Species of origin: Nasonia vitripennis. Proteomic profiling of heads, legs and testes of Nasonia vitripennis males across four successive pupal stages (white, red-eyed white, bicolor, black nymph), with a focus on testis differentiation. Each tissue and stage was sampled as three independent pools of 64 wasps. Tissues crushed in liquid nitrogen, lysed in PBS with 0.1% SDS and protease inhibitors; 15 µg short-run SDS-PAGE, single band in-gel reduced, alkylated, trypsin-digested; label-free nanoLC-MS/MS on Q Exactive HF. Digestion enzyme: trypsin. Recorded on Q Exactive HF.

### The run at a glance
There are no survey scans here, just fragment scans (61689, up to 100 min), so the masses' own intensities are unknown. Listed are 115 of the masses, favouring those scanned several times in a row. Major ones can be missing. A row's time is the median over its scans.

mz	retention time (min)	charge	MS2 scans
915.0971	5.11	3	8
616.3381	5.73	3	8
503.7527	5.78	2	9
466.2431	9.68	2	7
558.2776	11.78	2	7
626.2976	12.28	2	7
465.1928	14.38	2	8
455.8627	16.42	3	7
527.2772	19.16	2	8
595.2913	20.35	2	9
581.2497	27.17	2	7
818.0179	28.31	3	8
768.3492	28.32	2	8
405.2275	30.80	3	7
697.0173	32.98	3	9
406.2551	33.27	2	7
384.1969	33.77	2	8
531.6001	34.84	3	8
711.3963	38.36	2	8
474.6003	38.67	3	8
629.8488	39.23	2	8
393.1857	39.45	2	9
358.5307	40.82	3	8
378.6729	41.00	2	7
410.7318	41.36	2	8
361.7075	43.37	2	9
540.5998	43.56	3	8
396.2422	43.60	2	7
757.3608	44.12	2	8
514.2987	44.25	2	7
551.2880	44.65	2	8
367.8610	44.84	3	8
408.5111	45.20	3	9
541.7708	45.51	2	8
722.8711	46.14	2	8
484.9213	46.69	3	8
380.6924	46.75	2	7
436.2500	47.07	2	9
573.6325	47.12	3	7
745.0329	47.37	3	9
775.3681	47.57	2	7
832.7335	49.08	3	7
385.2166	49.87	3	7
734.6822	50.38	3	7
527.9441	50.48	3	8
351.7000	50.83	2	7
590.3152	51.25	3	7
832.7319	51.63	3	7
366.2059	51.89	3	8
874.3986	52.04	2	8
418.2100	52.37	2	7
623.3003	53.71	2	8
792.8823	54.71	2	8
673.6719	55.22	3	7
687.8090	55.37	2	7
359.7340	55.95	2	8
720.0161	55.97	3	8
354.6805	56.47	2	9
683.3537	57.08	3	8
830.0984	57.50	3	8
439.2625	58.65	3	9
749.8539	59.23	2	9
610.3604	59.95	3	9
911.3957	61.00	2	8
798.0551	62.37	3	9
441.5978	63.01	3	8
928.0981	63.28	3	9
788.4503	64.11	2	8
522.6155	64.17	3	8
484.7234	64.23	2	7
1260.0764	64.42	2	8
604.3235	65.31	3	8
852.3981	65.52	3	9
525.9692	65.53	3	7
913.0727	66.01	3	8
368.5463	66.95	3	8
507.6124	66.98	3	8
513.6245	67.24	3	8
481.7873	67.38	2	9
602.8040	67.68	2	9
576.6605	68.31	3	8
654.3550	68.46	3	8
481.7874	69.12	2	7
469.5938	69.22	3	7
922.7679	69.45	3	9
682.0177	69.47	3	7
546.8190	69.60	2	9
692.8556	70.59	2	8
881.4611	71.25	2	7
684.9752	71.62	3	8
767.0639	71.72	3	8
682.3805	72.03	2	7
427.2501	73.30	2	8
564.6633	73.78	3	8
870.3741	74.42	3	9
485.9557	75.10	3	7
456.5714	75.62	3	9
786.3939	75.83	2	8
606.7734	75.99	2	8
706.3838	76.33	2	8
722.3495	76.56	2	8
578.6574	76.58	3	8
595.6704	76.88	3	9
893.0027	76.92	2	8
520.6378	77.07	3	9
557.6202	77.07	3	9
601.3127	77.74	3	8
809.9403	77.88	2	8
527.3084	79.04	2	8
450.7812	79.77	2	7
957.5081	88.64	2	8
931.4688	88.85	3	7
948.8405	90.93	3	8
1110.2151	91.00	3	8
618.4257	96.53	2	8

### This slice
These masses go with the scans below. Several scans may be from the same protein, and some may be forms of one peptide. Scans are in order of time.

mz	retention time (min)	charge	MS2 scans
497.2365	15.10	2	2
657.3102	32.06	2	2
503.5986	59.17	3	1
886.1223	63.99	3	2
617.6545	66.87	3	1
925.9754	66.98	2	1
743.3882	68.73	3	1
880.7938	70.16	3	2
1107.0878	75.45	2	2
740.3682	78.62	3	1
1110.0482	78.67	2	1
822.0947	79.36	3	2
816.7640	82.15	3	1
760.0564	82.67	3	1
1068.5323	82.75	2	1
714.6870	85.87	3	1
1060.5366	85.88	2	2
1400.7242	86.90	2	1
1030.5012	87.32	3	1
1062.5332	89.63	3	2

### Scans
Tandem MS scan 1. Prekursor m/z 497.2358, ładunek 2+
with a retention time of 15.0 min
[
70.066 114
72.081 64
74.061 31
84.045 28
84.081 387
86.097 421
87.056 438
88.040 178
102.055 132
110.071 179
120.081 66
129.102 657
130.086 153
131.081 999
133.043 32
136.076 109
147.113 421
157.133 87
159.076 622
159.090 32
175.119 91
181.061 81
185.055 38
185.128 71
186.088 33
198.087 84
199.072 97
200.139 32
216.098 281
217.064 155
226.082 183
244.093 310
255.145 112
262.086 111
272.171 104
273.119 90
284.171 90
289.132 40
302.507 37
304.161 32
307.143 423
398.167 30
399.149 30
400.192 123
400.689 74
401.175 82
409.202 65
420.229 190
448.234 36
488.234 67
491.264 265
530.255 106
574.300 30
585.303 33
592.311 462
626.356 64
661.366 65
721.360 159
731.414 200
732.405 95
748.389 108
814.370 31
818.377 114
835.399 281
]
What each peak is: [(147.113, "y1 +K"), (307.143, "y2 +C[+57.0215]"), (420.229, "y3 +L"), (491.264, "y4 +A"), (592.311, "y5 +T"), (721.360, "y6 +E"), (835.399, "y7 +N"), (159.076, "b2 +SA"), (273.119, "b3 +N"), (129.102, "y1-H2O"), (130.086, "y1-NH3"), (289.132, "y2-H2O"), (574.300, "y5-H2O"), (818.377, "y7-NH3"), (131.081, "a2"), (488.234, "prec-H2O^2+"), (157.133, "int. AL-CO"), (185.128, "int. AL"), (186.088, "int. AN"), (216.098, "int. NE-CO"), (226.082, "int. NE-H2O"), (244.093, "int. NE"), (74.061, "immonium T"), (84.045, "immonium E-H2O"), (84.081, "immonium K-NH3"), (86.097, "immonium L/I"), (87.056, "immonium N"), (102.055, "immonium E"), (133.043, "immonium C(cam)")]
Potential peptides:
* SANETALC[+57.0215]K: 99%
Source protein: Rab GDP dissociation inhibitor (A0A7M7Q2W4)

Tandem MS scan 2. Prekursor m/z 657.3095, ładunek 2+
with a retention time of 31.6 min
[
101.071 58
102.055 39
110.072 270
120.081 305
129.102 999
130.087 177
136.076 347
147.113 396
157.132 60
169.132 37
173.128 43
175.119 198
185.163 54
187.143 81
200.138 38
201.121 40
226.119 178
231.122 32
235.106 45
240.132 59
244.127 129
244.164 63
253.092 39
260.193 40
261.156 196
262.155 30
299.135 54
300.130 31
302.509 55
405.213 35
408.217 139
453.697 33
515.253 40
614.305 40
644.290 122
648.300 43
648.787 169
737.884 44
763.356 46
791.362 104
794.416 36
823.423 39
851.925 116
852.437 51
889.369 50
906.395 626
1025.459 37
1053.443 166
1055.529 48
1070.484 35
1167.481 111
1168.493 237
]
What each peak is: [(147.113, "y1 +K"), (261.156, "y2 +N"), (408.217, "y3 +F"), (515.253, "b5"), (644.290, "b6 +E"), (791.362, "b7 +F"), (906.395, "b8 +D"), (453.697, "b8^2+"), (1053.443, "b9 +F"), (1167.481, "b10 +N"), (129.102, "y1-H2O"), (130.087, "y1-NH3"), (244.127, "y2-NH3"), (889.369, "b8-NH3"), (1025.459, "a9"), (648.300, "prec-H2O^2+"), (648.787, "prec-NH3^2+"), (102.055, "immonium E"), (120.081, "immonium F")]
Potential peptides:
* RATGEEFDFNK: 99%
Source protein: Rab GDP dissociation inhibitor (A0A7M7Q2W4)

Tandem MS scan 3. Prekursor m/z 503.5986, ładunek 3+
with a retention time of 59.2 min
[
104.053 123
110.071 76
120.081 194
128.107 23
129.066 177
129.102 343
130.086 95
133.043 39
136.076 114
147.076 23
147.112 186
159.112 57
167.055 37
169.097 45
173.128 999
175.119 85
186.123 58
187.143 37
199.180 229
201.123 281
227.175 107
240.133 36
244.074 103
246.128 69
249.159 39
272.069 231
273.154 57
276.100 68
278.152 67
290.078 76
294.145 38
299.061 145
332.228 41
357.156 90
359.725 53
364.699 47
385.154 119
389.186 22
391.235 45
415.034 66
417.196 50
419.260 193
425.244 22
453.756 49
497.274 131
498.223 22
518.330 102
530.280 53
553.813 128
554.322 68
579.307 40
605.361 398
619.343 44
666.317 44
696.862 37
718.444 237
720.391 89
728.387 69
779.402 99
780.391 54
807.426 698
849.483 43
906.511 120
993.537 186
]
What each peak is: [(147.112, "y1 +K"), (332.228, "y3 +GK"), (419.260, "y4 +S"), (518.330, "y5 +V"), (605.361, "y6 +S"), (718.444, "y7 +L"), (359.725, "y7^2+"), (849.483, "y8 +M"), (425.244, "y8^2+"), (906.511, "y9 +G"), (453.756, "y9^2+"), (993.537, "y10 +S"), (497.274, "y10^2+"), (553.813, "y11^2+ +L"), (290.078, "b2 +EC[+57.0215]"), (129.102, "y1-H2O"), (130.086, "y1-NH3"), (272.069, "b2-H2O"), (385.154, "b3-H2O"), (273.154, "int. SGK"), (276.100, "int. SGM"), (389.186, "int. LSGM"), (104.053, "immonium M"), (133.043, "immonium C(cam)")]
Potential peptides:
* EC[+57.0215]ILSGMLSVSGKK: 99%
Source protein: Rab GDP dissociation inhibitor (A0A7M7Q2W4)

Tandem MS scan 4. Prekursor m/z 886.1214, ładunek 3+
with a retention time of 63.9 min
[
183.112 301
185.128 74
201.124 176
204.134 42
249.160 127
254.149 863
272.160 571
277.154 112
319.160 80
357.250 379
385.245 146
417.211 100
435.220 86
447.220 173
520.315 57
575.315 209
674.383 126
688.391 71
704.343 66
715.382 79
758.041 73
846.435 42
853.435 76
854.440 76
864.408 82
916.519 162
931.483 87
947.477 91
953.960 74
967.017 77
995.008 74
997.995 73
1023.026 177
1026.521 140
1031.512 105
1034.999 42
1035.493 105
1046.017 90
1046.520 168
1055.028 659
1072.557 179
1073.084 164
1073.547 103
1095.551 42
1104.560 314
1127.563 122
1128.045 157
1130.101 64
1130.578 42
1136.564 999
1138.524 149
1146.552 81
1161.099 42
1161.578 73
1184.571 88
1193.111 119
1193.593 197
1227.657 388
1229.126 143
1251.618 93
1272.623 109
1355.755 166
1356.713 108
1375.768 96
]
What each peak is: [(204.134, "y2 +GK"), (319.160, "y3 +D"), (447.220, "y4 +Q"), (575.315, "y5 +K"), (674.383, "y6 +V"), (916.519, "y8 +EI"), (1227.657, "y11 +PVD"), (1355.755, "y12 +K"), (947.477, "y16^2+"), (1026.521, "y18^2+ +GT"), (1055.028, "y19^2+ +G"), (1136.564, "y20^2+ +Y"), (1193.111, "y21^2+ +I"), (201.124, "b2 +LS"), (272.160, "b3 +A"), (385.245, "b4 +I"), (1023.026, "y19-CH4SO^2+"), (1046.017, "y19-H2O^2+"), (1046.520, "y19-NH3^2+"), (1104.560, "y20-CH4SO^2+"), (1127.563, "y20-H2O^2+"), (1128.045, "y20-NH3^2+"), (183.112, "b2-H2O"), (254.149, "b3-H2O"), (1161.099, "b21-NH3^2+"), (357.250, "a4"), (185.128, "int. AI"), (249.160, "int. IY-CO"), (277.154, "int. IY")]
Potential peptides:
* LSAIYGGTYM[+15.9949]LDKPVDEIVKQDGK: 99%
Source protein: Rab GDP dissociation inhibitor (A0A7M7Q2W4)

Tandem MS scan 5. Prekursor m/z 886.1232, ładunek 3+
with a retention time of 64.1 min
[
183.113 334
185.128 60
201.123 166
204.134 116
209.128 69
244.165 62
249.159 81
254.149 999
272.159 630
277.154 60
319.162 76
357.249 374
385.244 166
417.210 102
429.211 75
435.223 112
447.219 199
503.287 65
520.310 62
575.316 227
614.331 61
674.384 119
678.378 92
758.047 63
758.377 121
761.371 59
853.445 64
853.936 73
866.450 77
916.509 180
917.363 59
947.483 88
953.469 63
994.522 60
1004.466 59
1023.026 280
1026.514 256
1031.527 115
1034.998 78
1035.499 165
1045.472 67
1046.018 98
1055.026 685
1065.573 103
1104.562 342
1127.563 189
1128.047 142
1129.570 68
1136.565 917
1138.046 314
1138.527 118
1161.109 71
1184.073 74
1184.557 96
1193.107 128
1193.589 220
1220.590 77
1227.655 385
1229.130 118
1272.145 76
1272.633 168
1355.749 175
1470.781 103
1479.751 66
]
The same precursor as scan 4 and at about the same time. Recurring here: that scan's y8, y11, y12, y16^2+, y18^2+, y19^2+, y20^2+ and y21^2+.
What each peak is: [(204.134, "y2 +GK"), (319.162, "y3 +D"), (447.219, "y4 +Q"), (575.316, "y5 +K"), (674.384, "y6 +V"), (916.509, "y8 +EI"), (1031.527, "y9 +D"), (1227.655, "y11 +PV"), (614.331, "y11^2+"), (1355.749, "y12 +K"), (678.378, "y12^2+"), (1470.781, "y13 +D"), (947.483, "y16^2+ +YM[+15.9949]L"), (1026.514, "y18^2+ +GT"), (1055.026, "y19^2+ +G"), (1136.565, "y20^2+ +Y"), (1193.107, "y21^2+ +I"), (1272.145, "y23^2+ +SA"), (201.123, "b2 +LS"), (272.159, "b3 +A"), (385.244, "b4 +I"), (429.211, "y4-H2O"), (994.522, "y18-CH4SO^2+"), (1023.026, "y19-CH4SO^2+"), (1046.018, "y19-H2O^2+"), (1104.562, "y20-CH4SO^2+"), (1127.563, "y20-H2O^2+"), (1128.047, "y20-NH3^2+"), (1161.109, "y21-CH4SO^2+"), (183.113, "b2-H2O"), (254.149, "b3-H2O"), (244.165, "a3"), (357.249, "a4"), (185.128, "int. AI"), (249.159, "int. IY-CO"), (277.154, "int. IY"), (435.223, "int. SAIY")]
Potential peptides:
* LSAIYGGTYM[+15.9949]LDKPVDEIVKQDGK: 99%
Source protein: Rab GDP dissociation inhibitor (A0A7M7Q2W4)

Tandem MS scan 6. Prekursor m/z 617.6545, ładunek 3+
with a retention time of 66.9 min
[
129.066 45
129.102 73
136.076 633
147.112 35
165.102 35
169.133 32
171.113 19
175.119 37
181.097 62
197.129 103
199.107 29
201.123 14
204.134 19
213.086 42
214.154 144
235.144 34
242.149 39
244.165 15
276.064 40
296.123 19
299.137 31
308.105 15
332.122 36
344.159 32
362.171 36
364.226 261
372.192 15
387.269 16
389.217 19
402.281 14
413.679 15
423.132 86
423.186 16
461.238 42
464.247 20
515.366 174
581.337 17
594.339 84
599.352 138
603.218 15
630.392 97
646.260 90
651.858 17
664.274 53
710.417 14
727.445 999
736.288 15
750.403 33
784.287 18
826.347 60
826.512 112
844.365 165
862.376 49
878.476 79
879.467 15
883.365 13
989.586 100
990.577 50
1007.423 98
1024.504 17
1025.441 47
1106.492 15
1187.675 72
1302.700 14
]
What each peak is: [(147.112, "y1 +K"), (402.281, "y3 +VR"), (515.366, "y4 +L"), (630.392, "y5 +D"), (727.445, "y6 +P"), (364.226, "y6^2+"), (826.512, "y7 +V"), (1187.675, "y10 +PTY"), (594.339, "y10^2+"), (1302.700, "y11 +D"), (651.858, "y11^2+"), (242.149, "b2 +QI"), (389.217, "b3 +F"), (664.274, "b5 +C[+57.0215]D"), (862.376, "b7 +PT"), (1025.441, "b8 +Y"), (129.102, "y1-H2O"), (710.417, "y6-NH3"), (372.192, "b3-NH3"), (646.260, "b5-H2O"), (844.365, "b7-H2O"), (1007.423, "b8-H2O"), (1106.492, "b9-H2O"), (214.154, "a2"), (169.133, "int. VP-CO"), (171.113, "int. PT-CO"), (181.097, "int. PT-H2O"), (197.129, "int. VP"), (199.107, "int. PT"), (213.086, "int. DP"), (276.064, "int. C[+57.0215]D"), (308.105, "int. FC[+57.0215]"), (344.159, "int. PTY-H2O"), (362.171, "int. PTY"), (423.132, "int. FC[+57.0215]D"), (461.238, "int. PTYV"), (581.337, "int. PDLVR"), (136.076, "immonium Y")]
Potential peptides:
* QIFC[+57.0215]DPTYVPDLVRK: 99%
Source protein: Rab GDP dissociation inhibitor (A0A7M7Q2W4)

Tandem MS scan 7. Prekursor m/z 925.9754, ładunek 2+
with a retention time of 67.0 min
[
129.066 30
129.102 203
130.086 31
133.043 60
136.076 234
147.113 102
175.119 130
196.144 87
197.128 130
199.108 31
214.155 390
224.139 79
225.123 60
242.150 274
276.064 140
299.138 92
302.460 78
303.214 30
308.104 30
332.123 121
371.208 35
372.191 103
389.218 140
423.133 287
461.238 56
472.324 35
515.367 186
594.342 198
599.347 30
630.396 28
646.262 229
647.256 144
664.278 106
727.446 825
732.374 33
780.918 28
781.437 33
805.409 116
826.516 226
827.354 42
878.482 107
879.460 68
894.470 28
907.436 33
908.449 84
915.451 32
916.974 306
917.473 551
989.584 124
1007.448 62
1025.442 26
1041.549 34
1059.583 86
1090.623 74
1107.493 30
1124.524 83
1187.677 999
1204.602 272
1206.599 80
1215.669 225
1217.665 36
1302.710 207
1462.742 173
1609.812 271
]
Same neutral mass as scan 6, in a different charge state and at about the same time. Recurring here: that scan's y1, y4, y5, y6, y7, y10, y10^2+ and y11.
What each peak is: [(147.113, "y1 +K"), (303.214, "y2 +R"), (515.367, "y4 +LV"), (630.396, "y5 +D"), (727.446, "y6 +P"), (826.516, "y7 +V"), (989.584, "y8 +Y"), (1090.623, "y9 +T"), (1187.677, "y10 +P"), (594.342, "y10^2+"), (1302.710, "y11 +D"), (1462.742, "y12 +C[+57.0215]"), (1609.812, "y13 +F"), (805.409, "y13^2+"), (242.150, "b2 +QI"), (389.218, "b3 +F"), (664.278, "b5 +C[+57.0215]D"), (1025.442, "b8 +PTY"), (1124.524, "b9 +V"), (129.102, "y1-H2O"), (130.086, "y1-NH3"), (224.139, "b2-H2O"), (225.123, "b2-NH3"), (371.208, "b3-H2O"), (372.191, "b3-NH3"), (646.262, "b5-H2O"), (647.256, "b5-NH3"), (1107.493, "b9-NH3"), (214.155, "a2"), (916.974, "prec-H2O^2+"), (917.473, "prec-NH3^2+"), (197.128, "int. VP"), (199.108, "int. PT"), (276.064, "int. C[+57.0215]D"), (308.104, "int. FC[+57.0215]"), (423.133, "int. FC[+57.0215]D"), (461.238, "int. PTYV"), (133.043, "immonium C(cam)"), (136.076, "immonium Y")]
Potential peptides:
* QIFC[+57.0215]DPTYVPDLVRK: 99%
Source protein: Rab GDP dissociation inhibitor (A0A7M7Q2W4)

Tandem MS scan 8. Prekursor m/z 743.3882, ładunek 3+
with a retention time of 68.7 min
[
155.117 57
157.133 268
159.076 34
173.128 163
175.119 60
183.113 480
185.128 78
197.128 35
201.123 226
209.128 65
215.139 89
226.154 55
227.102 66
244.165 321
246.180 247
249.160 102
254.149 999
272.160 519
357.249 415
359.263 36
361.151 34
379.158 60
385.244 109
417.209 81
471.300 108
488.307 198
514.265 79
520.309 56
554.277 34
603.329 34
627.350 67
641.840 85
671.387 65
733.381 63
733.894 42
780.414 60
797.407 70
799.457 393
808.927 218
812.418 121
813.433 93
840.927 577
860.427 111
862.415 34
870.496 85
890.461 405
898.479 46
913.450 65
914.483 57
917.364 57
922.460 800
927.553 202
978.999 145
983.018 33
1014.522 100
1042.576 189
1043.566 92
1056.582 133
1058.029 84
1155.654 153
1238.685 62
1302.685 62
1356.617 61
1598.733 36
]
Against scan 4, this peptide measures about 428.20 Da lighter. The peaks in common include scan 4's b2, b3 and b4. Shifted by that mass, divided by the ion's charge: that scan's y6 to 246.180 (y2 here), y8 to 488.307 (y4 here), y11 to 799.457 (y7 here), y12 to 927.553 (y8 here), y16^2+ to 733.381 (y12^2+ here).
What each peak is: [(246.180, "y2 +VK"), (359.263, "y3 +I"), (488.307, "y4 +E"), (603.329, "y5 +D"), (799.457, "y7 +PV"), (927.553, "y8 +K"), (1042.576, "y9 +D"), (1155.654, "y10 +L"), (1302.685, "y11 +M[+15.9949]"), (733.381, "y12^2+ +Y"), (812.418, "y14^2+ +GT"), (840.927, "y15^2+ +G"), (922.460, "y16^2+ +Y"), (978.999, "y17^2+ +I"), (1014.522, "y18^2+ +A"), (1058.029, "y19^2+ +S"), (201.123, "b2 +LS"), (272.160, "b3 +A"), (385.244, "b4 +I"), (780.414, "y14-CH4SO^2+"), (808.927, "y15-CH4SO^2+"), (890.461, "y16-CH4SO^2+"), (913.450, "y16-H2O^2+"), (183.113, "b2-H2O"), (254.149, "b3-H2O"), (862.415, "b16-NH3^2+"), (173.128, "a2"), (244.165, "a3"), (357.249, "a4"), (157.133, "int. AI-CO"), (159.076, "int. SA"), (185.128, "int. AI"), (197.128, "int. PV"), (226.154, "int. KP"), (379.158, "int. YGGT"), (554.277, "int. PVDEI")]
Potential peptides:
* LSAIYGGTYM[+15.9949]LDKPVDEIVK: 99%
Source protein: Rab GDP dissociation inhibitor (A0A7M7Q2W4)

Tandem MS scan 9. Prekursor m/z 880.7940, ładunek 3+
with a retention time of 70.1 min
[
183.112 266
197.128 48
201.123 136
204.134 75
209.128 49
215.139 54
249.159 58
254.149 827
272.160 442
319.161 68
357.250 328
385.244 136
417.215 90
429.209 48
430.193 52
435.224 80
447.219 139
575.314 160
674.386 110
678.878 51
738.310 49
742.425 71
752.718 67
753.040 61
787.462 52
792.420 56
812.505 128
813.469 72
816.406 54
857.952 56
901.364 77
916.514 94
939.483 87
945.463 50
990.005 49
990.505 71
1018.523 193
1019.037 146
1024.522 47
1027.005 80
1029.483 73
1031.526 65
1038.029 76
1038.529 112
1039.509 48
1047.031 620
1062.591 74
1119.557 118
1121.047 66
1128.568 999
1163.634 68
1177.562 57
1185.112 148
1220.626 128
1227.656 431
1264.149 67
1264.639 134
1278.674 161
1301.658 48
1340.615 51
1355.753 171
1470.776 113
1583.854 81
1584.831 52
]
Against scan 4, this peptide measures about 15.98 Da lighter. Recurring here: that scan's y2, y3, y4, y5, y6, y8, y11 and y12. Shifted by that mass, divided by the ion's charge: that scan's y16^2+ to 939.483, y18^2+ to 1018.523, y19^2+ to 1047.031, y20^2+ to 1128.568, y21^2+ to 1185.112.
What each peak is: [(204.134, "y2 +GK"), (319.161, "y3 +D"), (447.219, "y4 +Q"), (575.314, "y5 +K"), (674.386, "y6 +V"), (787.462, "y7 +I"), (916.514, "y8 +E"), (1031.526, "y9 +D"), (1227.656, "y11 +PV"), (1355.753, "y12 +K"), (1470.776, "y13 +D"), (1583.854, "y14 +L"), (857.952, "y15^2+ +M"), (939.483, "y16^2+ +Y"), (990.005, "y17^2+ +T"), (1018.523, "y18^2+ +G"), (1047.031, "y19^2+ +G"), (1128.568, "y20^2+ +Y"), (1185.112, "y21^2+ +I"), (1220.626, "y22^2+ +A"), (1264.149, "y23^2+ +S"), (201.123, "b2 +LS"), (272.160, "b3 +A"), (385.244, "b4 +I"), (429.209, "y4-H2O"), (430.193, "y4-NH3"), (1038.029, "y19-H2O^2+"), (1038.529, "y19-NH3^2+"), (1119.557, "y20-H2O^2+"), (183.112, "b2-H2O"), (254.149, "b3-H2O"), (1024.522, "b19-H2O^2+"), (357.250, "a4"), (197.128, "int. PV"), (435.224, "int. SAIY"), (990.505, "y17^2+ iso1")]
Potential peptides:
* LSAIYGGTYMLDKPVDEIVKQDGK: 99%
Source protein: Rab GDP dissociation inhibitor (A0A7M7Q2W4)

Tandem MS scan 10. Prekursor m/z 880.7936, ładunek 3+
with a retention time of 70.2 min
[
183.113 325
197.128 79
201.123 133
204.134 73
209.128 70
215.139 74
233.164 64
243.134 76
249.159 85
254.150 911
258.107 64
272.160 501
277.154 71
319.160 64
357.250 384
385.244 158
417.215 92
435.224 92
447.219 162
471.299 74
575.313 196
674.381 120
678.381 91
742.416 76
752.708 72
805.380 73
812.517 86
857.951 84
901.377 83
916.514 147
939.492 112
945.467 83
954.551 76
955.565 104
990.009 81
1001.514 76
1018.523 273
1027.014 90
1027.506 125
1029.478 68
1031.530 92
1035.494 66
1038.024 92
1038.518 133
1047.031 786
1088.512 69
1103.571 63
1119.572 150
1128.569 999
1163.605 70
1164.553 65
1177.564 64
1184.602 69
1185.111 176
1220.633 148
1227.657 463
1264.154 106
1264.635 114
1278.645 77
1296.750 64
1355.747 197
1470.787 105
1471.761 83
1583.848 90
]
Same precursor as scan 9 and at about the same time. The peaks in common include that scan's y16^2+, y17^2+, y18^2+, y19^2+, y20^2+, y21^2+, y22^2+ and y23^2+.
What each peak is: [(204.134, "y2 +GK"), (319.160, "y3 +D"), (447.219, "y4 +Q"), (575.313, "y5 +K"), (674.381, "y6 +V"), (916.514, "y8 +EI"), (1031.530, "y9 +D"), (1227.657, "y11 +PV"), (1355.747, "y12 +K"), (678.381, "y12^2+"), (1470.787, "y13 +D"), (1583.848, "y14 +L"), (857.951, "y15^2+ +M"), (939.492, "y16^2+ +Y"), (990.009, "y17^2+ +T"), (1018.523, "y18^2+ +G"), (1047.031, "y19^2+ +G"), (1128.569, "y20^2+ +Y"), (1185.111, "y21^2+ +I"), (1220.633, "y22^2+ +A"), (1264.154, "y23^2+ +S"), (201.123, "b2 +LS"), (272.160, "b3 +A"), (385.244, "b4 +I"), (1038.024, "y19-H2O^2+"), (1038.518, "y19-NH3^2+"), (1119.572, "y20-H2O^2+"), (183.113, "b2-H2O"), (254.150, "b3-H2O"), (357.250, "a4"), (197.128, "int. PV"), (215.139, "int. EI-CO"), (243.134, "int. EI"), (249.159, "int. IY-CO"), (277.154, "int. IY"), (435.224, "int. SAIY")]
Potential peptides:
* LSAIYGGTYMLDKPVDEIVKQDGK: 99%
Source protein: Rab GDP dissociation inhibitor (A0A7M7Q2W4)

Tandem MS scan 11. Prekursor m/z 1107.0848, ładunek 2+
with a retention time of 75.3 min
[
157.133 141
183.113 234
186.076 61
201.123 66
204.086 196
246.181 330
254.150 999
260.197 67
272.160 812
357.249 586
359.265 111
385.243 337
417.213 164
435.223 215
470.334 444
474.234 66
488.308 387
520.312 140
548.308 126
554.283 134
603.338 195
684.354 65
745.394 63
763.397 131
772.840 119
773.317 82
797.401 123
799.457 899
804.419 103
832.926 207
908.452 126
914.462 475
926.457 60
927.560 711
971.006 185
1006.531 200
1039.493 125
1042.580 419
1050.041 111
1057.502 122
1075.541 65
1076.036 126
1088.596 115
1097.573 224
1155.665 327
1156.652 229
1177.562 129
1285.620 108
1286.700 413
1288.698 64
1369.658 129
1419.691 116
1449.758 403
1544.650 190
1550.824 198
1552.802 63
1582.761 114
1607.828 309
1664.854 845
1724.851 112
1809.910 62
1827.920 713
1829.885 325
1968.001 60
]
What each peak is: [(246.181, "y2 +VK"), (359.265, "y3 +I"), (488.308, "y4 +E"), (603.338, "y5 +D"), (799.457, "y7 +PV"), (927.560, "y8 +K"), (1042.580, "y9 +D"), (1155.665, "y10 +L"), (1286.700, "y11 +M"), (1449.758, "y12 +Y"), (1550.824, "y13 +T"), (1607.828, "y14 +G"), (804.419, "y14^2+"), (1664.854, "y15 +G"), (832.926, "y15^2+"), (1827.920, "y16 +Y"), (914.462, "y16^2+"), (971.006, "y17^2+ +I"), (1006.531, "y18^2+ +A"), (1050.041, "y19^2+ +S"), (201.123, "b2 +LS"), (272.160, "b3 +A"), (385.243, "b4 +I"), (548.308, "b5 +Y"), (763.397, "b8 +GGT"), (926.457, "b9 +Y"), (1057.502, "b10 +M"), (1285.620, "b12 +LD"), (1724.851, "b16"), (1809.910, "y16-H2O"), (183.113, "b2-H2O"), (254.150, "b3-H2O"), (745.394, "b8-H2O"), (908.452, "b9-H2O"), (1039.493, "b10-H2O"), (357.249, "a4"), (520.312, "a5"), (1097.573, "prec-H2O^2+"), (435.223, "int. SAIY"), (554.283, "int. PVDEI")]
Potential peptides:
* LSAIYGGTYMLDKPVDEIVK via the M+1 peak: 99%
Source protein: Rab GDP dissociation inhibitor (A0A7M7Q2W4)

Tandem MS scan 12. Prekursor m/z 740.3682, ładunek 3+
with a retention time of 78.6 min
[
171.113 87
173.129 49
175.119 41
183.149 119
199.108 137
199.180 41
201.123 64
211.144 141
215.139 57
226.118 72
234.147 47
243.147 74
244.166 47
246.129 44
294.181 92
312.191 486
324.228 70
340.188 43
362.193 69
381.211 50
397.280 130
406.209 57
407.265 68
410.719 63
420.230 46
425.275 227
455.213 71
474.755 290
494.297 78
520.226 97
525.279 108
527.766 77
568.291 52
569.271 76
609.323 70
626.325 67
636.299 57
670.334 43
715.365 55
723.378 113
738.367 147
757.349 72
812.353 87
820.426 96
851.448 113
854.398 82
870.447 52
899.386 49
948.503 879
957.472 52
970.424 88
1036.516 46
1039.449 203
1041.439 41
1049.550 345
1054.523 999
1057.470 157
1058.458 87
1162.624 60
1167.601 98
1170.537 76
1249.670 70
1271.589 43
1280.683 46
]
What each peak is: [(234.147, "y2 +SK"), (381.211, "y3 +F"), (494.297, "y4 +L"), (609.323, "y5 +D"), (738.367, "y6 +E"), (851.448, "y7 +L"), (948.503, "y8 +P"), (474.755, "y8^2+"), (1049.550, "y9 +T"), (525.279, "y9^2+"), (1162.624, "y10 +I"), (1249.670, "y11 +S"), (243.147, "b2 +NK"), (406.209, "b3 +Y"), (569.271, "b4 +Y"), (812.353, "b7 +GGE"), (899.386, "b8 +S"), (970.424, "b9 +A"), (1057.470, "b10 +S"), (1170.537, "b11 +I"), (1271.589, "b12 +T"), (636.299, "b12^2+"), (226.118, "b2-NH3"), (1039.449, "b10-H2O"), (520.226, "b10-H2O^2+"), (854.398, "b16-H2O^2+"), (173.129, "int. SI-CO"), (183.149, "int. PL-CO"), (201.123, "int. SI"), (211.144, "int. PL"), (215.139, "int. IT"), (340.188, "int. PLE"), (455.213, "int. PLED"), (715.365, "int. PLEDLF")]
Potential peptides:
* NKYYGGESASITPLEDLFSK: 99%
Source protein: Rab GDP dissociation inhibitor (A0A7M7Q2W4)
Further peaks fit a co-eluting peptide: TPLLPSLSSYC[+57.0215]LK, 2+, precursor 739.90. Ions: b2 199.108, b3 312.191, y3 420.230, b4 425.275, y6 757.349, y8 957.472, y9 1054.523, y10 1167.601, y11 1280.683

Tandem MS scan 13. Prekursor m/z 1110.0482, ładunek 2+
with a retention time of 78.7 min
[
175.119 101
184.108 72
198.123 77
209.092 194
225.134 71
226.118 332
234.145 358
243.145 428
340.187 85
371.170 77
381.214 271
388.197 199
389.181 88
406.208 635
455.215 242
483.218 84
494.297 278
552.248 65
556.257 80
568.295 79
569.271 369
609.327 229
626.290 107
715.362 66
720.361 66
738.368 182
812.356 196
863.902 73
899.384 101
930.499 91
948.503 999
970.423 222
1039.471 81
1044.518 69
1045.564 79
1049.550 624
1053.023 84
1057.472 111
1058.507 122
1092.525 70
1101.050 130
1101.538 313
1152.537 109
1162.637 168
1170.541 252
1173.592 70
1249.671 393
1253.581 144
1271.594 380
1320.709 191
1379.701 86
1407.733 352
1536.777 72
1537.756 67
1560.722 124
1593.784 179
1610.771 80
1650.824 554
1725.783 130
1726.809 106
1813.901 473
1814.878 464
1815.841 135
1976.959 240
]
Same neutral mass as scan 12, in a different charge state and at about the same time. The peaks in common include scan 12's y3, y4, y5, y6, y8, y9, y10 and y11.
What each peak is: [(234.145, "y2 +SK"), (381.214, "y3 +F"), (494.297, "y4 +L"), (609.327, "y5 +D"), (738.368, "y6 +E"), (948.503, "y8 +PL"), (1049.550, "y9 +T"), (1162.637, "y10 +I"), (1249.671, "y11 +S"), (1320.709, "y12 +A"), (1407.733, "y13 +S"), (1536.777, "y14 +E"), (1593.784, "y15 +G"), (1650.824, "y16 +G"), (1813.901, "y17 +Y"), (1976.959, "y18 +Y"), (1053.023, "y19^2+ +K"), (243.145, "b2 +NK"), (406.208, "b3 +Y"), (569.271, "b4 +Y"), (626.290, "b5 +G"), (812.356, "b7 +GE"), (899.384, "b8 +S"), (970.423, "b9 +A"), (1170.541, "b11 +SI"), (1271.594, "b12 +T"), (1610.771, "b15 +PLE"), (1725.783, "b16 +D"), (720.361, "y6-H2O"), (930.499, "y8-H2O"), (1044.518, "y19-NH3^2+"), (225.134, "b2-H2O"), (226.118, "b2-NH3"), (388.197, "b3-H2O"), (389.181, "b3-NH3"), (552.248, "b4-NH3"), (1152.537, "b11-H2O"), (1253.581, "b12-H2O"), (1101.050, "prec-H2O^2+"), (1101.538, "prec-NH3^2+"), (340.187, "int. PLE"), (455.215, "int. PLED"), (568.295, "int. PLEDL"), (715.362, "int. PLEDLF")]
Potential peptides:
* NKYYGGESASITPLEDLFSK: 99%
Source protein: Rab GDP dissociation inhibitor (A0A7M7Q2W4)

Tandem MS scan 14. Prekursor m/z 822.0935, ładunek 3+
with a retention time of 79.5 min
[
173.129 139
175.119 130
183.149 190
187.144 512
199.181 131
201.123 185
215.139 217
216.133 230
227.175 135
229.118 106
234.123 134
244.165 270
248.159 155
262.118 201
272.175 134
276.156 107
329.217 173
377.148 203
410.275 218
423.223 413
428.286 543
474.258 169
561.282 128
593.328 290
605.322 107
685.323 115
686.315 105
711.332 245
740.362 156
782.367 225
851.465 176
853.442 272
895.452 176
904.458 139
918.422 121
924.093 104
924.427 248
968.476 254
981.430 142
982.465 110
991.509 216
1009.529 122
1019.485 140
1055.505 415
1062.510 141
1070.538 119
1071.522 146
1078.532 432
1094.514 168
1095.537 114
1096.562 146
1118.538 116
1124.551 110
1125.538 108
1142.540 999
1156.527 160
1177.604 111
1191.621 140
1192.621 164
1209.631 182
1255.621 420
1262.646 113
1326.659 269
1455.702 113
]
What each peak is: [(276.156, "y2 +EK"), (423.223, "y3 +F"), (593.328, "y5 +GI"), (740.362, "y6 +M[+15.9949]"), (853.442, "y7 +L"), (968.476, "y8 +D"), (1055.505, "y9 +S"), (1142.540, "y10 +S"), (1255.621, "y11 +L"), (1326.659, "y12 +A"), (1455.702, "y13 +E"), (201.123, "b2 +IS"), (329.217, "b3 +K"), (428.286, "b4 +V"), (605.322, "b11^2+"), (991.509, "y9-CH4SO"), (1078.532, "y10-CH4SO"), (1191.621, "y11-CH4SO"), (410.275, "b4-H2O"), (1192.621, "b11-NH3"), (173.129, "a2"), (216.133, "int. SK"), (229.118, "int. ID"), (711.332, "int. PIDQQE")]
Potential peptides:
* ISKVPIDQQEALSSDLM[+15.9949]GIFEK: 99%
Source protein: Rab GDP dissociation inhibitor (A0A7M7Q2W4)

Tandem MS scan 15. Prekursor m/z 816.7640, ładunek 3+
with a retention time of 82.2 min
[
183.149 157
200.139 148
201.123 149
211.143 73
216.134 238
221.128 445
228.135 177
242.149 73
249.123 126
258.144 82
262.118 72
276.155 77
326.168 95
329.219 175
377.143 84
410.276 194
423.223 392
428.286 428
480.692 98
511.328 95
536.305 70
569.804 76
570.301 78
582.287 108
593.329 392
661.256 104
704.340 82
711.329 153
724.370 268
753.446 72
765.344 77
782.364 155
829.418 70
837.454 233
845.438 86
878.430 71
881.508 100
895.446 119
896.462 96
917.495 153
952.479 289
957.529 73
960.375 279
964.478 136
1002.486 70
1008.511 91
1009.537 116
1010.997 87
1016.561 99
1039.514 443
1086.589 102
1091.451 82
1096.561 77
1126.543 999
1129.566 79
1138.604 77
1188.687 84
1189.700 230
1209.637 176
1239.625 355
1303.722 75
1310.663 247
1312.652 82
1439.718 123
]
Against scan 14, this peptide measures about 15.99 Da lighter. Recurring here: that scan's b2, b3, b4, y2, y3 and y5. Shifted by that mass: scan 14's y6 to 724.370, y7 to 837.454, y8 to 952.479, y9 to 1039.514, y10 to 1126.543.
What each peak is: [(276.155, "y2 +EK"), (423.223, "y3 +F"), (536.305, "y4 +I"), (593.329, "y5 +G"), (724.370, "y6 +M"), (837.454, "y7 +L"), (952.479, "y8 +D"), (1039.514, "y9 +S"), (1126.543, "y10 +S"), (1239.625, "y11 +L"), (1310.663, "y12 +A"), (1439.718, "y13 +E"), (1010.997, "y18^2+"), (201.123, "b2 +IS"), (329.219, "b3 +K"), (428.286, "b4 +V"), (753.446, "b7 +PID"), (881.508, "b8 +Q"), (1138.604, "b10 +QE"), (569.804, "b10^2+"), (1209.637, "b11 +A"), (258.144, "y2-H2O"), (1002.486, "y18-NH3^2+"), (410.276, "b4-H2O"), (183.149, "int. PI-CO"), (211.143, "int. PI"), (216.134, "int. SK"), (326.168, "int. PID"), (582.287, "int. PIDQQ"), (711.329, "int. PIDQQE"), (570.301, "b10^2+ iso1")]
Potential peptides:
* ISKVPIDQQEALSSDLMGIFEK: 99%
Source protein: Rab GDP dissociation inhibitor (A0A7M7Q2W4)

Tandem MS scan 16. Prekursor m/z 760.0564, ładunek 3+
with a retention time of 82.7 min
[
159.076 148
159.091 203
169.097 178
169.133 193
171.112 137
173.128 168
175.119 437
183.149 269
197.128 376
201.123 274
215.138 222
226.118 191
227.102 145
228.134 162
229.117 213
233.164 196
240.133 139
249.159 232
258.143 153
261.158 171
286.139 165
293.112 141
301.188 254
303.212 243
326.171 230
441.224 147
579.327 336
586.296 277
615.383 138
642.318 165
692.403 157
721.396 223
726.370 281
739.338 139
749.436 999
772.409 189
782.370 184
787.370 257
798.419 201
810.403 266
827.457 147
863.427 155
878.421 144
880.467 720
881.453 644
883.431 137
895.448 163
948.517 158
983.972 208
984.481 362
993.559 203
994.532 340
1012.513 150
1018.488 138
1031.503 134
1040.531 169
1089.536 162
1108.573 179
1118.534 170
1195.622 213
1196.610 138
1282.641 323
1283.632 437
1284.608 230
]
What each peak is: [(175.119, "y1 +R"), (303.212, "y2 +K"), (579.327, "y4 +FE"), (692.403, "y5 +I"), (749.436, "y6 +G"), (880.467, "y7 +M"), (993.559, "y8 +L"), (1108.573, "y9 +D"), (1195.622, "y10 +S"), (1282.641, "y11 +S"), (798.419, "y14^2+ +EAL"), (983.972, "y17^2+ +DQQ"), (1040.531, "y18^2+ +I"), (726.370, "y19^3+ +P"), (197.128, "b2 +VP"), (810.403, "b7"), (881.453, "b8 +A"), (994.532, "b9 +L"), (1283.632, "b12 +SSD"), (1031.503, "y18-H2O^2+"), (863.427, "b8-H2O"), (169.133, "a2"), (171.112, "int. GI"), (173.128, "int. LS-CO"), (201.123, "int. LS"), (233.164, "int. IF-CO"), (240.133, "int. EK-H2O"), (258.143, "int. EK"), (261.158, "int. IF"), (326.171, "int. PID"), (984.481, "y17^2+ iso1")]
Potential peptides:
* VPIDQQEALSSDLMGIFEKR via the M+2 peak: 95%
Source protein: Rab GDP dissociation inhibitor (A0A7M7Q2W4)

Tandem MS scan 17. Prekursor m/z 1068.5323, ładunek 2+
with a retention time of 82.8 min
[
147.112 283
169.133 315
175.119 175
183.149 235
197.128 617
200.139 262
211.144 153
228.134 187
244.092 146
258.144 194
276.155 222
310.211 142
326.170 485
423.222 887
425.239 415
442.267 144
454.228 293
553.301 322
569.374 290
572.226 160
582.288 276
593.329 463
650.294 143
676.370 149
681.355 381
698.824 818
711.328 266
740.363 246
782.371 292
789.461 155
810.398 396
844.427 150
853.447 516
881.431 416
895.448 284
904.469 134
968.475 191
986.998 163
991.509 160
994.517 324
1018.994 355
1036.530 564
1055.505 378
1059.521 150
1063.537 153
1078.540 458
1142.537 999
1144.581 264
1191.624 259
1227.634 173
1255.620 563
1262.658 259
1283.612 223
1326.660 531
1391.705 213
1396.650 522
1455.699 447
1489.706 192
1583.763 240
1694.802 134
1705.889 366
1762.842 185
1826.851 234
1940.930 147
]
Compared with scan 14, this peptide measures about 328.21 Da lighter. Shared peaks include that scan's y6, y7, y8, y9, y10, y11, y12 and y13.
What each peak is: [(147.112, "y1 +K"), (276.155, "y2 +E"), (423.222, "y3 +F"), (593.329, "y5 +GI"), (740.363, "y6 +M[+15.9949]"), (853.447, "y7 +L"), (968.475, "y8 +D"), (1055.505, "y9 +S"), (1142.537, "y10 +S"), (1255.620, "y11 +L"), (1326.660, "y12 +A"), (1455.699, "y13 +E"), (1583.763, "y14 +Q"), (1826.851, "y16 +DQ"), (1018.994, "y18^2+ +PI"), (197.128, "b2 +VP"), (310.211, "b3 +I"), (425.239, "b4 +D"), (553.301, "b5 +Q"), (681.355, "b6 +Q"), (810.398, "b7 +E"), (881.431, "b8 +A"), (994.517, "b9 +L"), (1283.612, "b12 +SSD"), (258.144, "y2-H2O"), (904.469, "y8-CH4SO"), (991.509, "y9-CH4SO"), (1078.540, "y10-CH4SO"), (1191.624, "y11-CH4SO"), (1262.658, "y12-CH4SO"), (1391.705, "y13-CH4SO"), (1694.802, "y15-NH3"), (1762.842, "y16-CH4SO"), (986.998, "y18-CH4SO^2+"), (1063.537, "b10-H2O"), (169.133, "a2"), (1036.530, "prec-CH4SO^2+"), (1059.521, "prec-H2O^2+"), (183.149, "int. PI-CO"), (211.144, "int. PI"), (244.092, "int. DQ"), (326.170, "int. PID"), (454.228, "int. PIDQ"), (582.288, "int. PIDQQ"), (711.328, "int. PIDQQE")]
Potential peptides:
* VPIDQQEALSSDLM[+15.9949]GIFEK: 99%
Source protein: Rab GDP dissociation inhibitor (A0A7M7Q2W4)

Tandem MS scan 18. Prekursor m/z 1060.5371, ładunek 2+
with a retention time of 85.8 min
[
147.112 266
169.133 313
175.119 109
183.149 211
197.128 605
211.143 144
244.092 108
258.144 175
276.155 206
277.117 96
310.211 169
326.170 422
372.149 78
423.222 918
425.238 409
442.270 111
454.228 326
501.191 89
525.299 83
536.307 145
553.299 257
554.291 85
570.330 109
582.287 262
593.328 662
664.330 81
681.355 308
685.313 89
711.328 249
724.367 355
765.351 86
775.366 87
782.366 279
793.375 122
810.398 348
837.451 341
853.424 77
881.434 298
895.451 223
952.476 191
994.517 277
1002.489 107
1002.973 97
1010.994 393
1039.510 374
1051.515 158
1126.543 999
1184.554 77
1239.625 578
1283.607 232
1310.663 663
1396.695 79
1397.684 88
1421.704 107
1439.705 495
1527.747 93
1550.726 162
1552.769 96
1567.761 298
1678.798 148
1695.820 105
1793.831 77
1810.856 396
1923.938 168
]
Compared with scan 17, this peptide measures about 15.99 Da lighter. Shared peaks include that scan's b7, b8, b9, b12, y1, y2, y3 and y5. Shifted by that mass: scan 17's y6 to 724.367, y7 to 837.451, y8 to 952.476, y9 to 1039.510, y10 to 1126.543.
What each peak is: [(147.112, "y1 +K"), (276.155, "y2 +E"), (423.222, "y3 +F"), (536.307, "y4 +I"), (593.328, "y5 +G"), (724.367, "y6 +M"), (837.451, "y7 +L"), (952.476, "y8 +D"), (1039.510, "y9 +S"), (1126.543, "y10 +S"), (1239.625, "y11 +L"), (1310.663, "y12 +A"), (1439.705, "y13 +E"), (1567.761, "y14 +Q"), (1695.820, "y15 +Q"), (1810.856, "y16 +D"), (1923.938, "y17 +I"), (1010.994, "y18^2+ +P"), (197.128, "b2 +VP"), (310.211, "b3 +I"), (425.238, "b4 +D"), (553.299, "b5 +Q"), (681.355, "b6 +Q"), (810.398, "b7 +E"), (881.434, "b8 +A"), (994.517, "b9 +L"), (1283.607, "b12 +SSD"), (1396.695, "b13 +L"), (258.144, "y2-H2O"), (1421.704, "y13-H2O"), (1550.726, "y14-NH3"), (1678.798, "y15-NH3"), (1793.831, "y16-NH3"), (1002.489, "y18-NH3^2+"), (664.330, "b6-NH3"), (793.375, "b7-NH3"), (169.133, "a2"), (525.299, "a5"), (1051.515, "prec-H2O^2+"), (183.149, "int. PI-CO"), (211.143, "int. PI"), (244.092, "int. DQ"), (277.117, "int. FE"), (326.170, "int. PID"), (372.149, "int. DQQ"), (454.228, "int. PIDQ"), (501.191, "int. DQQE"), (582.287, "int. PIDQQ"), (711.328, "int. PIDQQE")]
Potential peptides:
* VPIDQQEALSSDLMGIFEK: 99%
Source protein: Rab GDP dissociation inhibitor (A0A7M7Q2W4)

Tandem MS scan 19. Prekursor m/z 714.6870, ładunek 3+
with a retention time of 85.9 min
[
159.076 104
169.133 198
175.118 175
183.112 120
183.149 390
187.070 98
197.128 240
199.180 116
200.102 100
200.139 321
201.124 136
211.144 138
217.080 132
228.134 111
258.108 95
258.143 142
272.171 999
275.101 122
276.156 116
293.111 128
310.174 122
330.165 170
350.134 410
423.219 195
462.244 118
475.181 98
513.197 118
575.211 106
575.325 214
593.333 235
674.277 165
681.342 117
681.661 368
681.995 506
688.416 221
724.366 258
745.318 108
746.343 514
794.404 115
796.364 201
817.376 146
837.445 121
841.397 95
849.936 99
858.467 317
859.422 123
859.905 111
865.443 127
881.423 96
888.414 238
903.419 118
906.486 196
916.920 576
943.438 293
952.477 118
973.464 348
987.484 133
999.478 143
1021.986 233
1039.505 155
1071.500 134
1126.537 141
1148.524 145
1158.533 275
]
Compared with scan 18, this peptide measures about 21.98 Da heavier. Shared peaks include scan 18's y2, y3, y5, y6, y7, y8, y9 and y10. Shifted by that mass, divided by the ion's charge: scan 18's b8 to 903.419, y18^2+ to 1021.986.
What each peak is: [(276.156, "y2 +EK"), (423.219, "y3 +F"), (593.333, "y5 +GI"), (724.366, "y6 +M"), (837.445, "y7 +L"), (952.477, "y8 +D"), (1039.505, "y9 +S"), (1126.537, "y10 +S"), (859.422, "y15^2+"), (916.920, "y16^2+ +D"), (973.464, "y17^2+ +I"), (1021.986, "y18^2+ +P"), (681.661, "y18^3+"), (197.128, "b2 +VP"), (903.419, "b8"), (258.143, "y2-H2O"), (575.325, "y5-H2O"), (999.478, "b9-NH3"), (169.133, "a2"), (681.995, "y18^3+ iso1")]
Potential peptides:
* VPIDQQEALSSDLMGIFEK and a sodium ion in place of a proton (+21.982 Da), position not fixed by the fragments: 90%
Source protein: Rab GDP dissociation inhibitor (A0A7M7Q2W4)

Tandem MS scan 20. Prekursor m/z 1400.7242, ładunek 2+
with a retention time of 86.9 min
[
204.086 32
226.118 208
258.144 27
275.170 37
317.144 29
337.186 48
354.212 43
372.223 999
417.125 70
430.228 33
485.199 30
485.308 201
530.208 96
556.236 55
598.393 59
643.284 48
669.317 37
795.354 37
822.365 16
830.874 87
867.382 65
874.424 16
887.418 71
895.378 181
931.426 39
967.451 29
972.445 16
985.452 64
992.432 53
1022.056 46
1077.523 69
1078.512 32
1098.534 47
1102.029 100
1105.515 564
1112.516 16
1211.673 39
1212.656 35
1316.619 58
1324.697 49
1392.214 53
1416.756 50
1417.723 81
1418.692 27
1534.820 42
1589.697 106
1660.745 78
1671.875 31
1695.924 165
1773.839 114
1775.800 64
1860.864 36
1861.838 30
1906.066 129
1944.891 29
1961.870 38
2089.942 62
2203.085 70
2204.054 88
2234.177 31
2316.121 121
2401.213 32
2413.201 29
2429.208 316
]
What each peak is: [(275.170, "y2 +QK"), (372.223, "y3 +P"), (485.308, "y4 +I"), (598.393, "y5 +I"), (1695.924, "y16"), (1906.066, "y18 +PI"), (1022.056, "y19^2+ +H"), (417.125, "b3 +C[+39.9949]IC[+57.0215]"), (530.208, "b4 +L"), (643.284, "b5 +L"), (895.378, "b7 +DH"), (992.432, "b8 +P"), (1105.515, "b9 +I"), (1316.619, "b11 +PN"), (1589.697, "b14 +TGD"), (795.354, "b14^2+"), (1660.745, "b15 +A"), (830.874, "b15^2+"), (1773.839, "b16 +L"), (887.418, "b16^2+"), (1860.864, "b17 +S"), (2089.942, "b19 +TQ"), (1102.029, "b20^2+ +I"), (2316.121, "b21 +I"), (2429.208, "b22 +I"), (258.144, "y2-NH3"), (354.212, "y3-H2O"), (822.365, "b15-NH3^2+"), (1944.891, "b18-NH3"), (972.445, "b18-H2O^2+"), (867.382, "a7"), (1077.523, "a9"), (2401.213, "a22"), (1392.214, "prec-NH3^2+"), (226.118, "int. PQ"), (317.144, "int. STQ"), (430.228, "int. LSTQ"), (485.199, "int. PNTGD"), (556.236, "int. PNTGDA")]
Potential peptides:
* C[+39.9949]IC[+57.0215]LLDHPIPNTGDALSTQIIIPQK: 75%
Source protein: Rab GDP dissociation inhibitor (A0A7M7Q2W4), if the peptide is right

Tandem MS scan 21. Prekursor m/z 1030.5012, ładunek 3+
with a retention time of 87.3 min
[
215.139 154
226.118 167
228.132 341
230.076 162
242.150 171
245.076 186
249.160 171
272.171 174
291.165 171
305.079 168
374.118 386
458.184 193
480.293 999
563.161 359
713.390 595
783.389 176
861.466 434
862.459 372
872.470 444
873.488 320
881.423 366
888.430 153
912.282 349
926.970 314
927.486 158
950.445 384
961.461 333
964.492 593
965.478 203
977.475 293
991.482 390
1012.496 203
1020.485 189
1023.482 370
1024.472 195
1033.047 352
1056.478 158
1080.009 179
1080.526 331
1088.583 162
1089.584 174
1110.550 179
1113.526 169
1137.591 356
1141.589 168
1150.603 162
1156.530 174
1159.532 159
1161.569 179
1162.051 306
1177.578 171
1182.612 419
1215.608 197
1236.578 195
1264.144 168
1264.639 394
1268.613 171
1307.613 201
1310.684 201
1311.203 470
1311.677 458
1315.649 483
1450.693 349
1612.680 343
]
What each peak is: [(291.165, "y3 +SGK"), (881.423, "y9"), (926.970, "y18^2+"), (1033.047, "y20^2+ +VL"), (1089.584, "y21^2+ +I"), (1182.612, "y23^2+ +DA"), (1264.144, "y24^2+ +Y"), (1450.693, "y27^2+ +DEE"), (305.079, "b2 +[+42.0106]-M[+15.9949]D"), (563.161, "b4 +EE"), (912.282, "b7 +YDA"), (977.475, "y10-NH3"), (1024.472, "prec-H2O^3+"), (1264.639, "y24^2+ iso1")]
Potential peptides:
* [+42.0106]-M[+15.9949]DEEYDAIVLGTGLKEC[+57.0215]ILSGM[+15.9949]LSVSGK: 90%
Source protein: Rab GDP dissociation inhibitor (A0A7M7Q2W4)

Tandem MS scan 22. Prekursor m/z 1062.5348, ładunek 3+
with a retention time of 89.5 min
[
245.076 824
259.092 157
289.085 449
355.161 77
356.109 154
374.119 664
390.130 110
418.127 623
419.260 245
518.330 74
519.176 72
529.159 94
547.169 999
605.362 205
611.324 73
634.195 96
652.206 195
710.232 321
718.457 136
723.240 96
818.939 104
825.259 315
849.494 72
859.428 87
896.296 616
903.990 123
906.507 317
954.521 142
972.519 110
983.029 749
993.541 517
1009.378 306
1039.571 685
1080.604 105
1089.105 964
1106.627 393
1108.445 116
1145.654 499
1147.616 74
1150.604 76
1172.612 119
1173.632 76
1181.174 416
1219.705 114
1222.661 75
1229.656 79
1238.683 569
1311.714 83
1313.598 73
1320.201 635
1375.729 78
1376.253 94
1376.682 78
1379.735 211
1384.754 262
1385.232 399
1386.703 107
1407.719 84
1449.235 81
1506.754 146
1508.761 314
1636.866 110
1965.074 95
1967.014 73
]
Relative to scan 3, the neutral mass is about 1676.81 Da heavier. The peaks in common include scan 3's y4, y5, y6, y7, y8, y9 and y10.
What each peak is: [(419.260, "y4"), (518.330, "y5 +V"), (605.362, "y6 +S"), (718.457, "y7 +L"), (849.494, "y8 +M"), (906.507, "y9 +G"), (993.541, "y10 +S"), (1106.627, "y11 +L"), (1219.705, "y12 +I"), (1379.735, "y13 +C[+57.0215]"), (1508.761, "y14 +E"), (1636.866, "y15 +K"), (818.939, "y15^2+"), (903.990, "y17^2+ +GL"), (954.521, "y18^2+ +T"), (1965.074, "y19 +G"), (983.029, "y19^2+"), (1039.571, "y20^2+ +L"), (1089.105, "y21^2+ +V"), (1145.654, "y22^2+ +I"), (1181.174, "y23^2+ +A"), (1238.683, "y24^2+ +D"), (1320.201, "y25^2+ +Y"), (1384.754, "y26^2+ +E"), (1449.235, "y27^2+ +E"), (1506.754, "y28^2+ +D"), (289.085, "b2 +[+42.0106]-MD"), (418.127, "b3 +E"), (547.169, "b4 +E"), (710.232, "b5 +Y"), (825.259, "b6 +D"), (896.296, "b7 +A"), (1009.378, "b8 +I"), (1108.445, "b9 +V"), (1080.604, "y21-NH3^2+"), (1229.656, "y24-H2O^2+"), (1311.714, "y25-NH3^2+"), (1375.729, "y26-H2O^2+"), (529.159, "b4-H2O"), (390.130, "a3"), (519.176, "a4"), (245.076, "int. DE"), (259.092, "int. EE"), (356.109, "int. DEE-H2O"), (374.119, "int. DEE")]
Potential peptides:
* [+42.0106]-MDEEYDAIVLGTGLKEC[+57.0215]ILSGMLSVSGKK: 99%
Source protein: Rab GDP dissociation inhibitor (A0A7M7Q2W4)

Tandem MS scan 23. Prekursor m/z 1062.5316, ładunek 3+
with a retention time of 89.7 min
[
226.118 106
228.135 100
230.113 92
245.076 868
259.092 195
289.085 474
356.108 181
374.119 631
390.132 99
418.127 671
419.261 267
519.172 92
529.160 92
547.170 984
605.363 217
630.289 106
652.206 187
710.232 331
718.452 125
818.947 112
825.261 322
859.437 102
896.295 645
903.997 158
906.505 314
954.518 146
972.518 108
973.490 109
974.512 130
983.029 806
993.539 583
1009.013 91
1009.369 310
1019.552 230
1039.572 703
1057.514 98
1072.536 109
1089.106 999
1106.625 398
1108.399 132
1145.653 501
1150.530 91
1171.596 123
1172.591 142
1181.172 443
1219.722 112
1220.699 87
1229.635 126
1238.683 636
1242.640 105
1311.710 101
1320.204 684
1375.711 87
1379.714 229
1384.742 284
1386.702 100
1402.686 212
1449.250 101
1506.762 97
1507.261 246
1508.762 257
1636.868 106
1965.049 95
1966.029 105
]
The same precursor as scan 22 and at about the same time. Shared peaks include that scan's y21^2+, y22^2+, y23^2+, y24^2+, y25^2+, y26^2+, y27^2+ and y28^2+.
What each peak is: [(419.261, "y4"), (605.363, "y6 +SV"), (718.452, "y7 +L"), (906.505, "y9 +GM"), (993.539, "y10 +S"), (1106.625, "y11 +L"), (1219.722, "y12 +I"), (1379.714, "y13 +C[+57.0215]"), (1508.762, "y14 +E"), (1636.868, "y15 +K"), (818.947, "y15^2+"), (903.997, "y17^2+ +GL"), (954.518, "y18^2+ +T"), (1965.049, "y19 +G"), (983.029, "y19^2+"), (1039.572, "y20^2+ +L"), (1089.106, "y21^2+ +V"), (1145.653, "y22^2+ +I"), (1181.172, "y23^2+ +A"), (1238.683, "y24^2+ +D"), (1320.204, "y25^2+ +Y"), (1384.742, "y26^2+ +E"), (1449.250, "y27^2+ +E"), (1506.762, "y28^2+ +D"), (289.085, "b2 +[+42.0106]-MD"), (418.127, "b3 +E"), (547.170, "b4 +E"), (710.232, "b5 +Y"), (825.261, "b6 +D"), (896.295, "b7 +A"), (1009.369, "b8 +I"), (974.512, "y19-NH3^2+"), (1311.710, "y25-NH3^2+"), (1375.711, "y26-H2O^2+"), (529.160, "b4-H2O"), (390.132, "a3"), (519.172, "a4"), (245.076, "int. DE"), (259.092, "int. EE"), (356.108, "int. DEE-H2O"), (374.119, "int. DEE"), (1507.261, "y28^2+ iso1")]
Potential peptides:
* [+42.0106]-MDEEYDAIVLGTGLKEC[+57.0215]ILSGMLSVSGKK: 99%
Source protein: Rab GDP dissociation inhibitor (A0A7M7Q2W4)

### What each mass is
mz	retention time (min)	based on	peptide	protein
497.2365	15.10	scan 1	SANETALC[+57.0215]K	Rab GDP dissociation inhibitor (A0A7M7Q2W4)
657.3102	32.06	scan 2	RATGEEFDFNK	Rab GDP dissociation inhibitor (A0A7M7Q2W4)
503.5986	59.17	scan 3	EC[+57.0215]ILSGMLSVSGKK	Rab GDP dissociation inhibitor (A0A7M7Q2W4)
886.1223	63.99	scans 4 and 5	LSAIYGGTYM[+15.9949]LDKPVDEIVKQDGK	Rab GDP dissociation inhibitor (A0A7M7Q2W4)
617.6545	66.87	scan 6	QIFC[+57.0215]DPTYVPDLVRK	Rab GDP dissociation inhibitor (A0A7M7Q2W4)
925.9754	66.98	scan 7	QIFC[+57.0215]DPTYVPDLVRK	Rab GDP dissociation inhibitor (A0A7M7Q2W4)
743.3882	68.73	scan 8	LSAIYGGTYM[+15.9949]LDKPVDEIVK	Rab GDP dissociation inhibitor (A0A7M7Q2W4)
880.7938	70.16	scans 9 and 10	LSAIYGGTYMLDKPVDEIVKQDGK	Rab GDP dissociation inhibitor (A0A7M7Q2W4)
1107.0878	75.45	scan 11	LSAIYGGTYMLDKPVDEIVK via the M+1 peak	Rab GDP dissociation inhibitor (A0A7M7Q2W4)
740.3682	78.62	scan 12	NKYYGGESASITPLEDLFSK	Rab GDP dissociation inhibitor (A0A7M7Q2W4)
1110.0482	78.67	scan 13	NKYYGGESASITPLEDLFSK	Rab GDP dissociation inhibitor (A0A7M7Q2W4)
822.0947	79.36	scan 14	ISKVPIDQQEALSSDLM[+15.9949]GIFEK	Rab GDP dissociation inhibitor (A0A7M7Q2W4)
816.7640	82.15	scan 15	ISKVPIDQQEALSSDLMGIFEK	Rab GDP dissociation inhibitor (A0A7M7Q2W4)
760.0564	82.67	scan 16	VPIDQQEALSSDLMGIFEKR via the M+2 peak	Rab GDP dissociation inhibitor (A0A7M7Q2W4)
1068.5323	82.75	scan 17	VPIDQQEALSSDLM[+15.9949]GIFEK	Rab GDP dissociation inhibitor (A0A7M7Q2W4)
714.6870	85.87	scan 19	VPIDQQEALSSDLMGIFEK and a sodium ion in place of a proton (+21.982 Da), position not fixed by the fragments	Rab GDP dissociation inhibitor (A0A7M7Q2W4)
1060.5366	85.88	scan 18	VPIDQQEALSSDLMGIFEK	Rab GDP dissociation inhibitor (A0A7M7Q2W4)
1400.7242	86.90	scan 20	C[+39.9949]IC[+57.0215]LLDHPIPNTGDALSTQIIIPQK (uncertain)	Rab GDP dissociation inhibitor (A0A7M7Q2W4), if the peptide is right
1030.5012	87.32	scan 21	[+42.0106]-M[+15.9949]DEEYDAIVLGTGLKEC[+57.0215]ILSGM[+15.9949]LSVSGK	Rab GDP dissociation inhibitor (A0A7M7Q2W4)
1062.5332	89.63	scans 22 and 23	[+42.0106]-MDEEYDAIVLGTGLKEC[+57.0215]ILSGMLSVSGKK	Rab GDP dissociation inhibitor (A0A7M7Q2W4)

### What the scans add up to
- Scans 1, 2, 3, 4, 5, 6, 7, 8, 9, 10, 11, 12, 13, 14, 15, 16, 17, 18, 19, 21, 22 and 23: 12 peptides of Rab GDP dissociation inhibitor (A0A7M7Q2W4). These scans cover residues 1-29, 36-55, 115-137, 240-263, 269-292 and 422-432 of its 442 residues. Scan 20 may belong here too.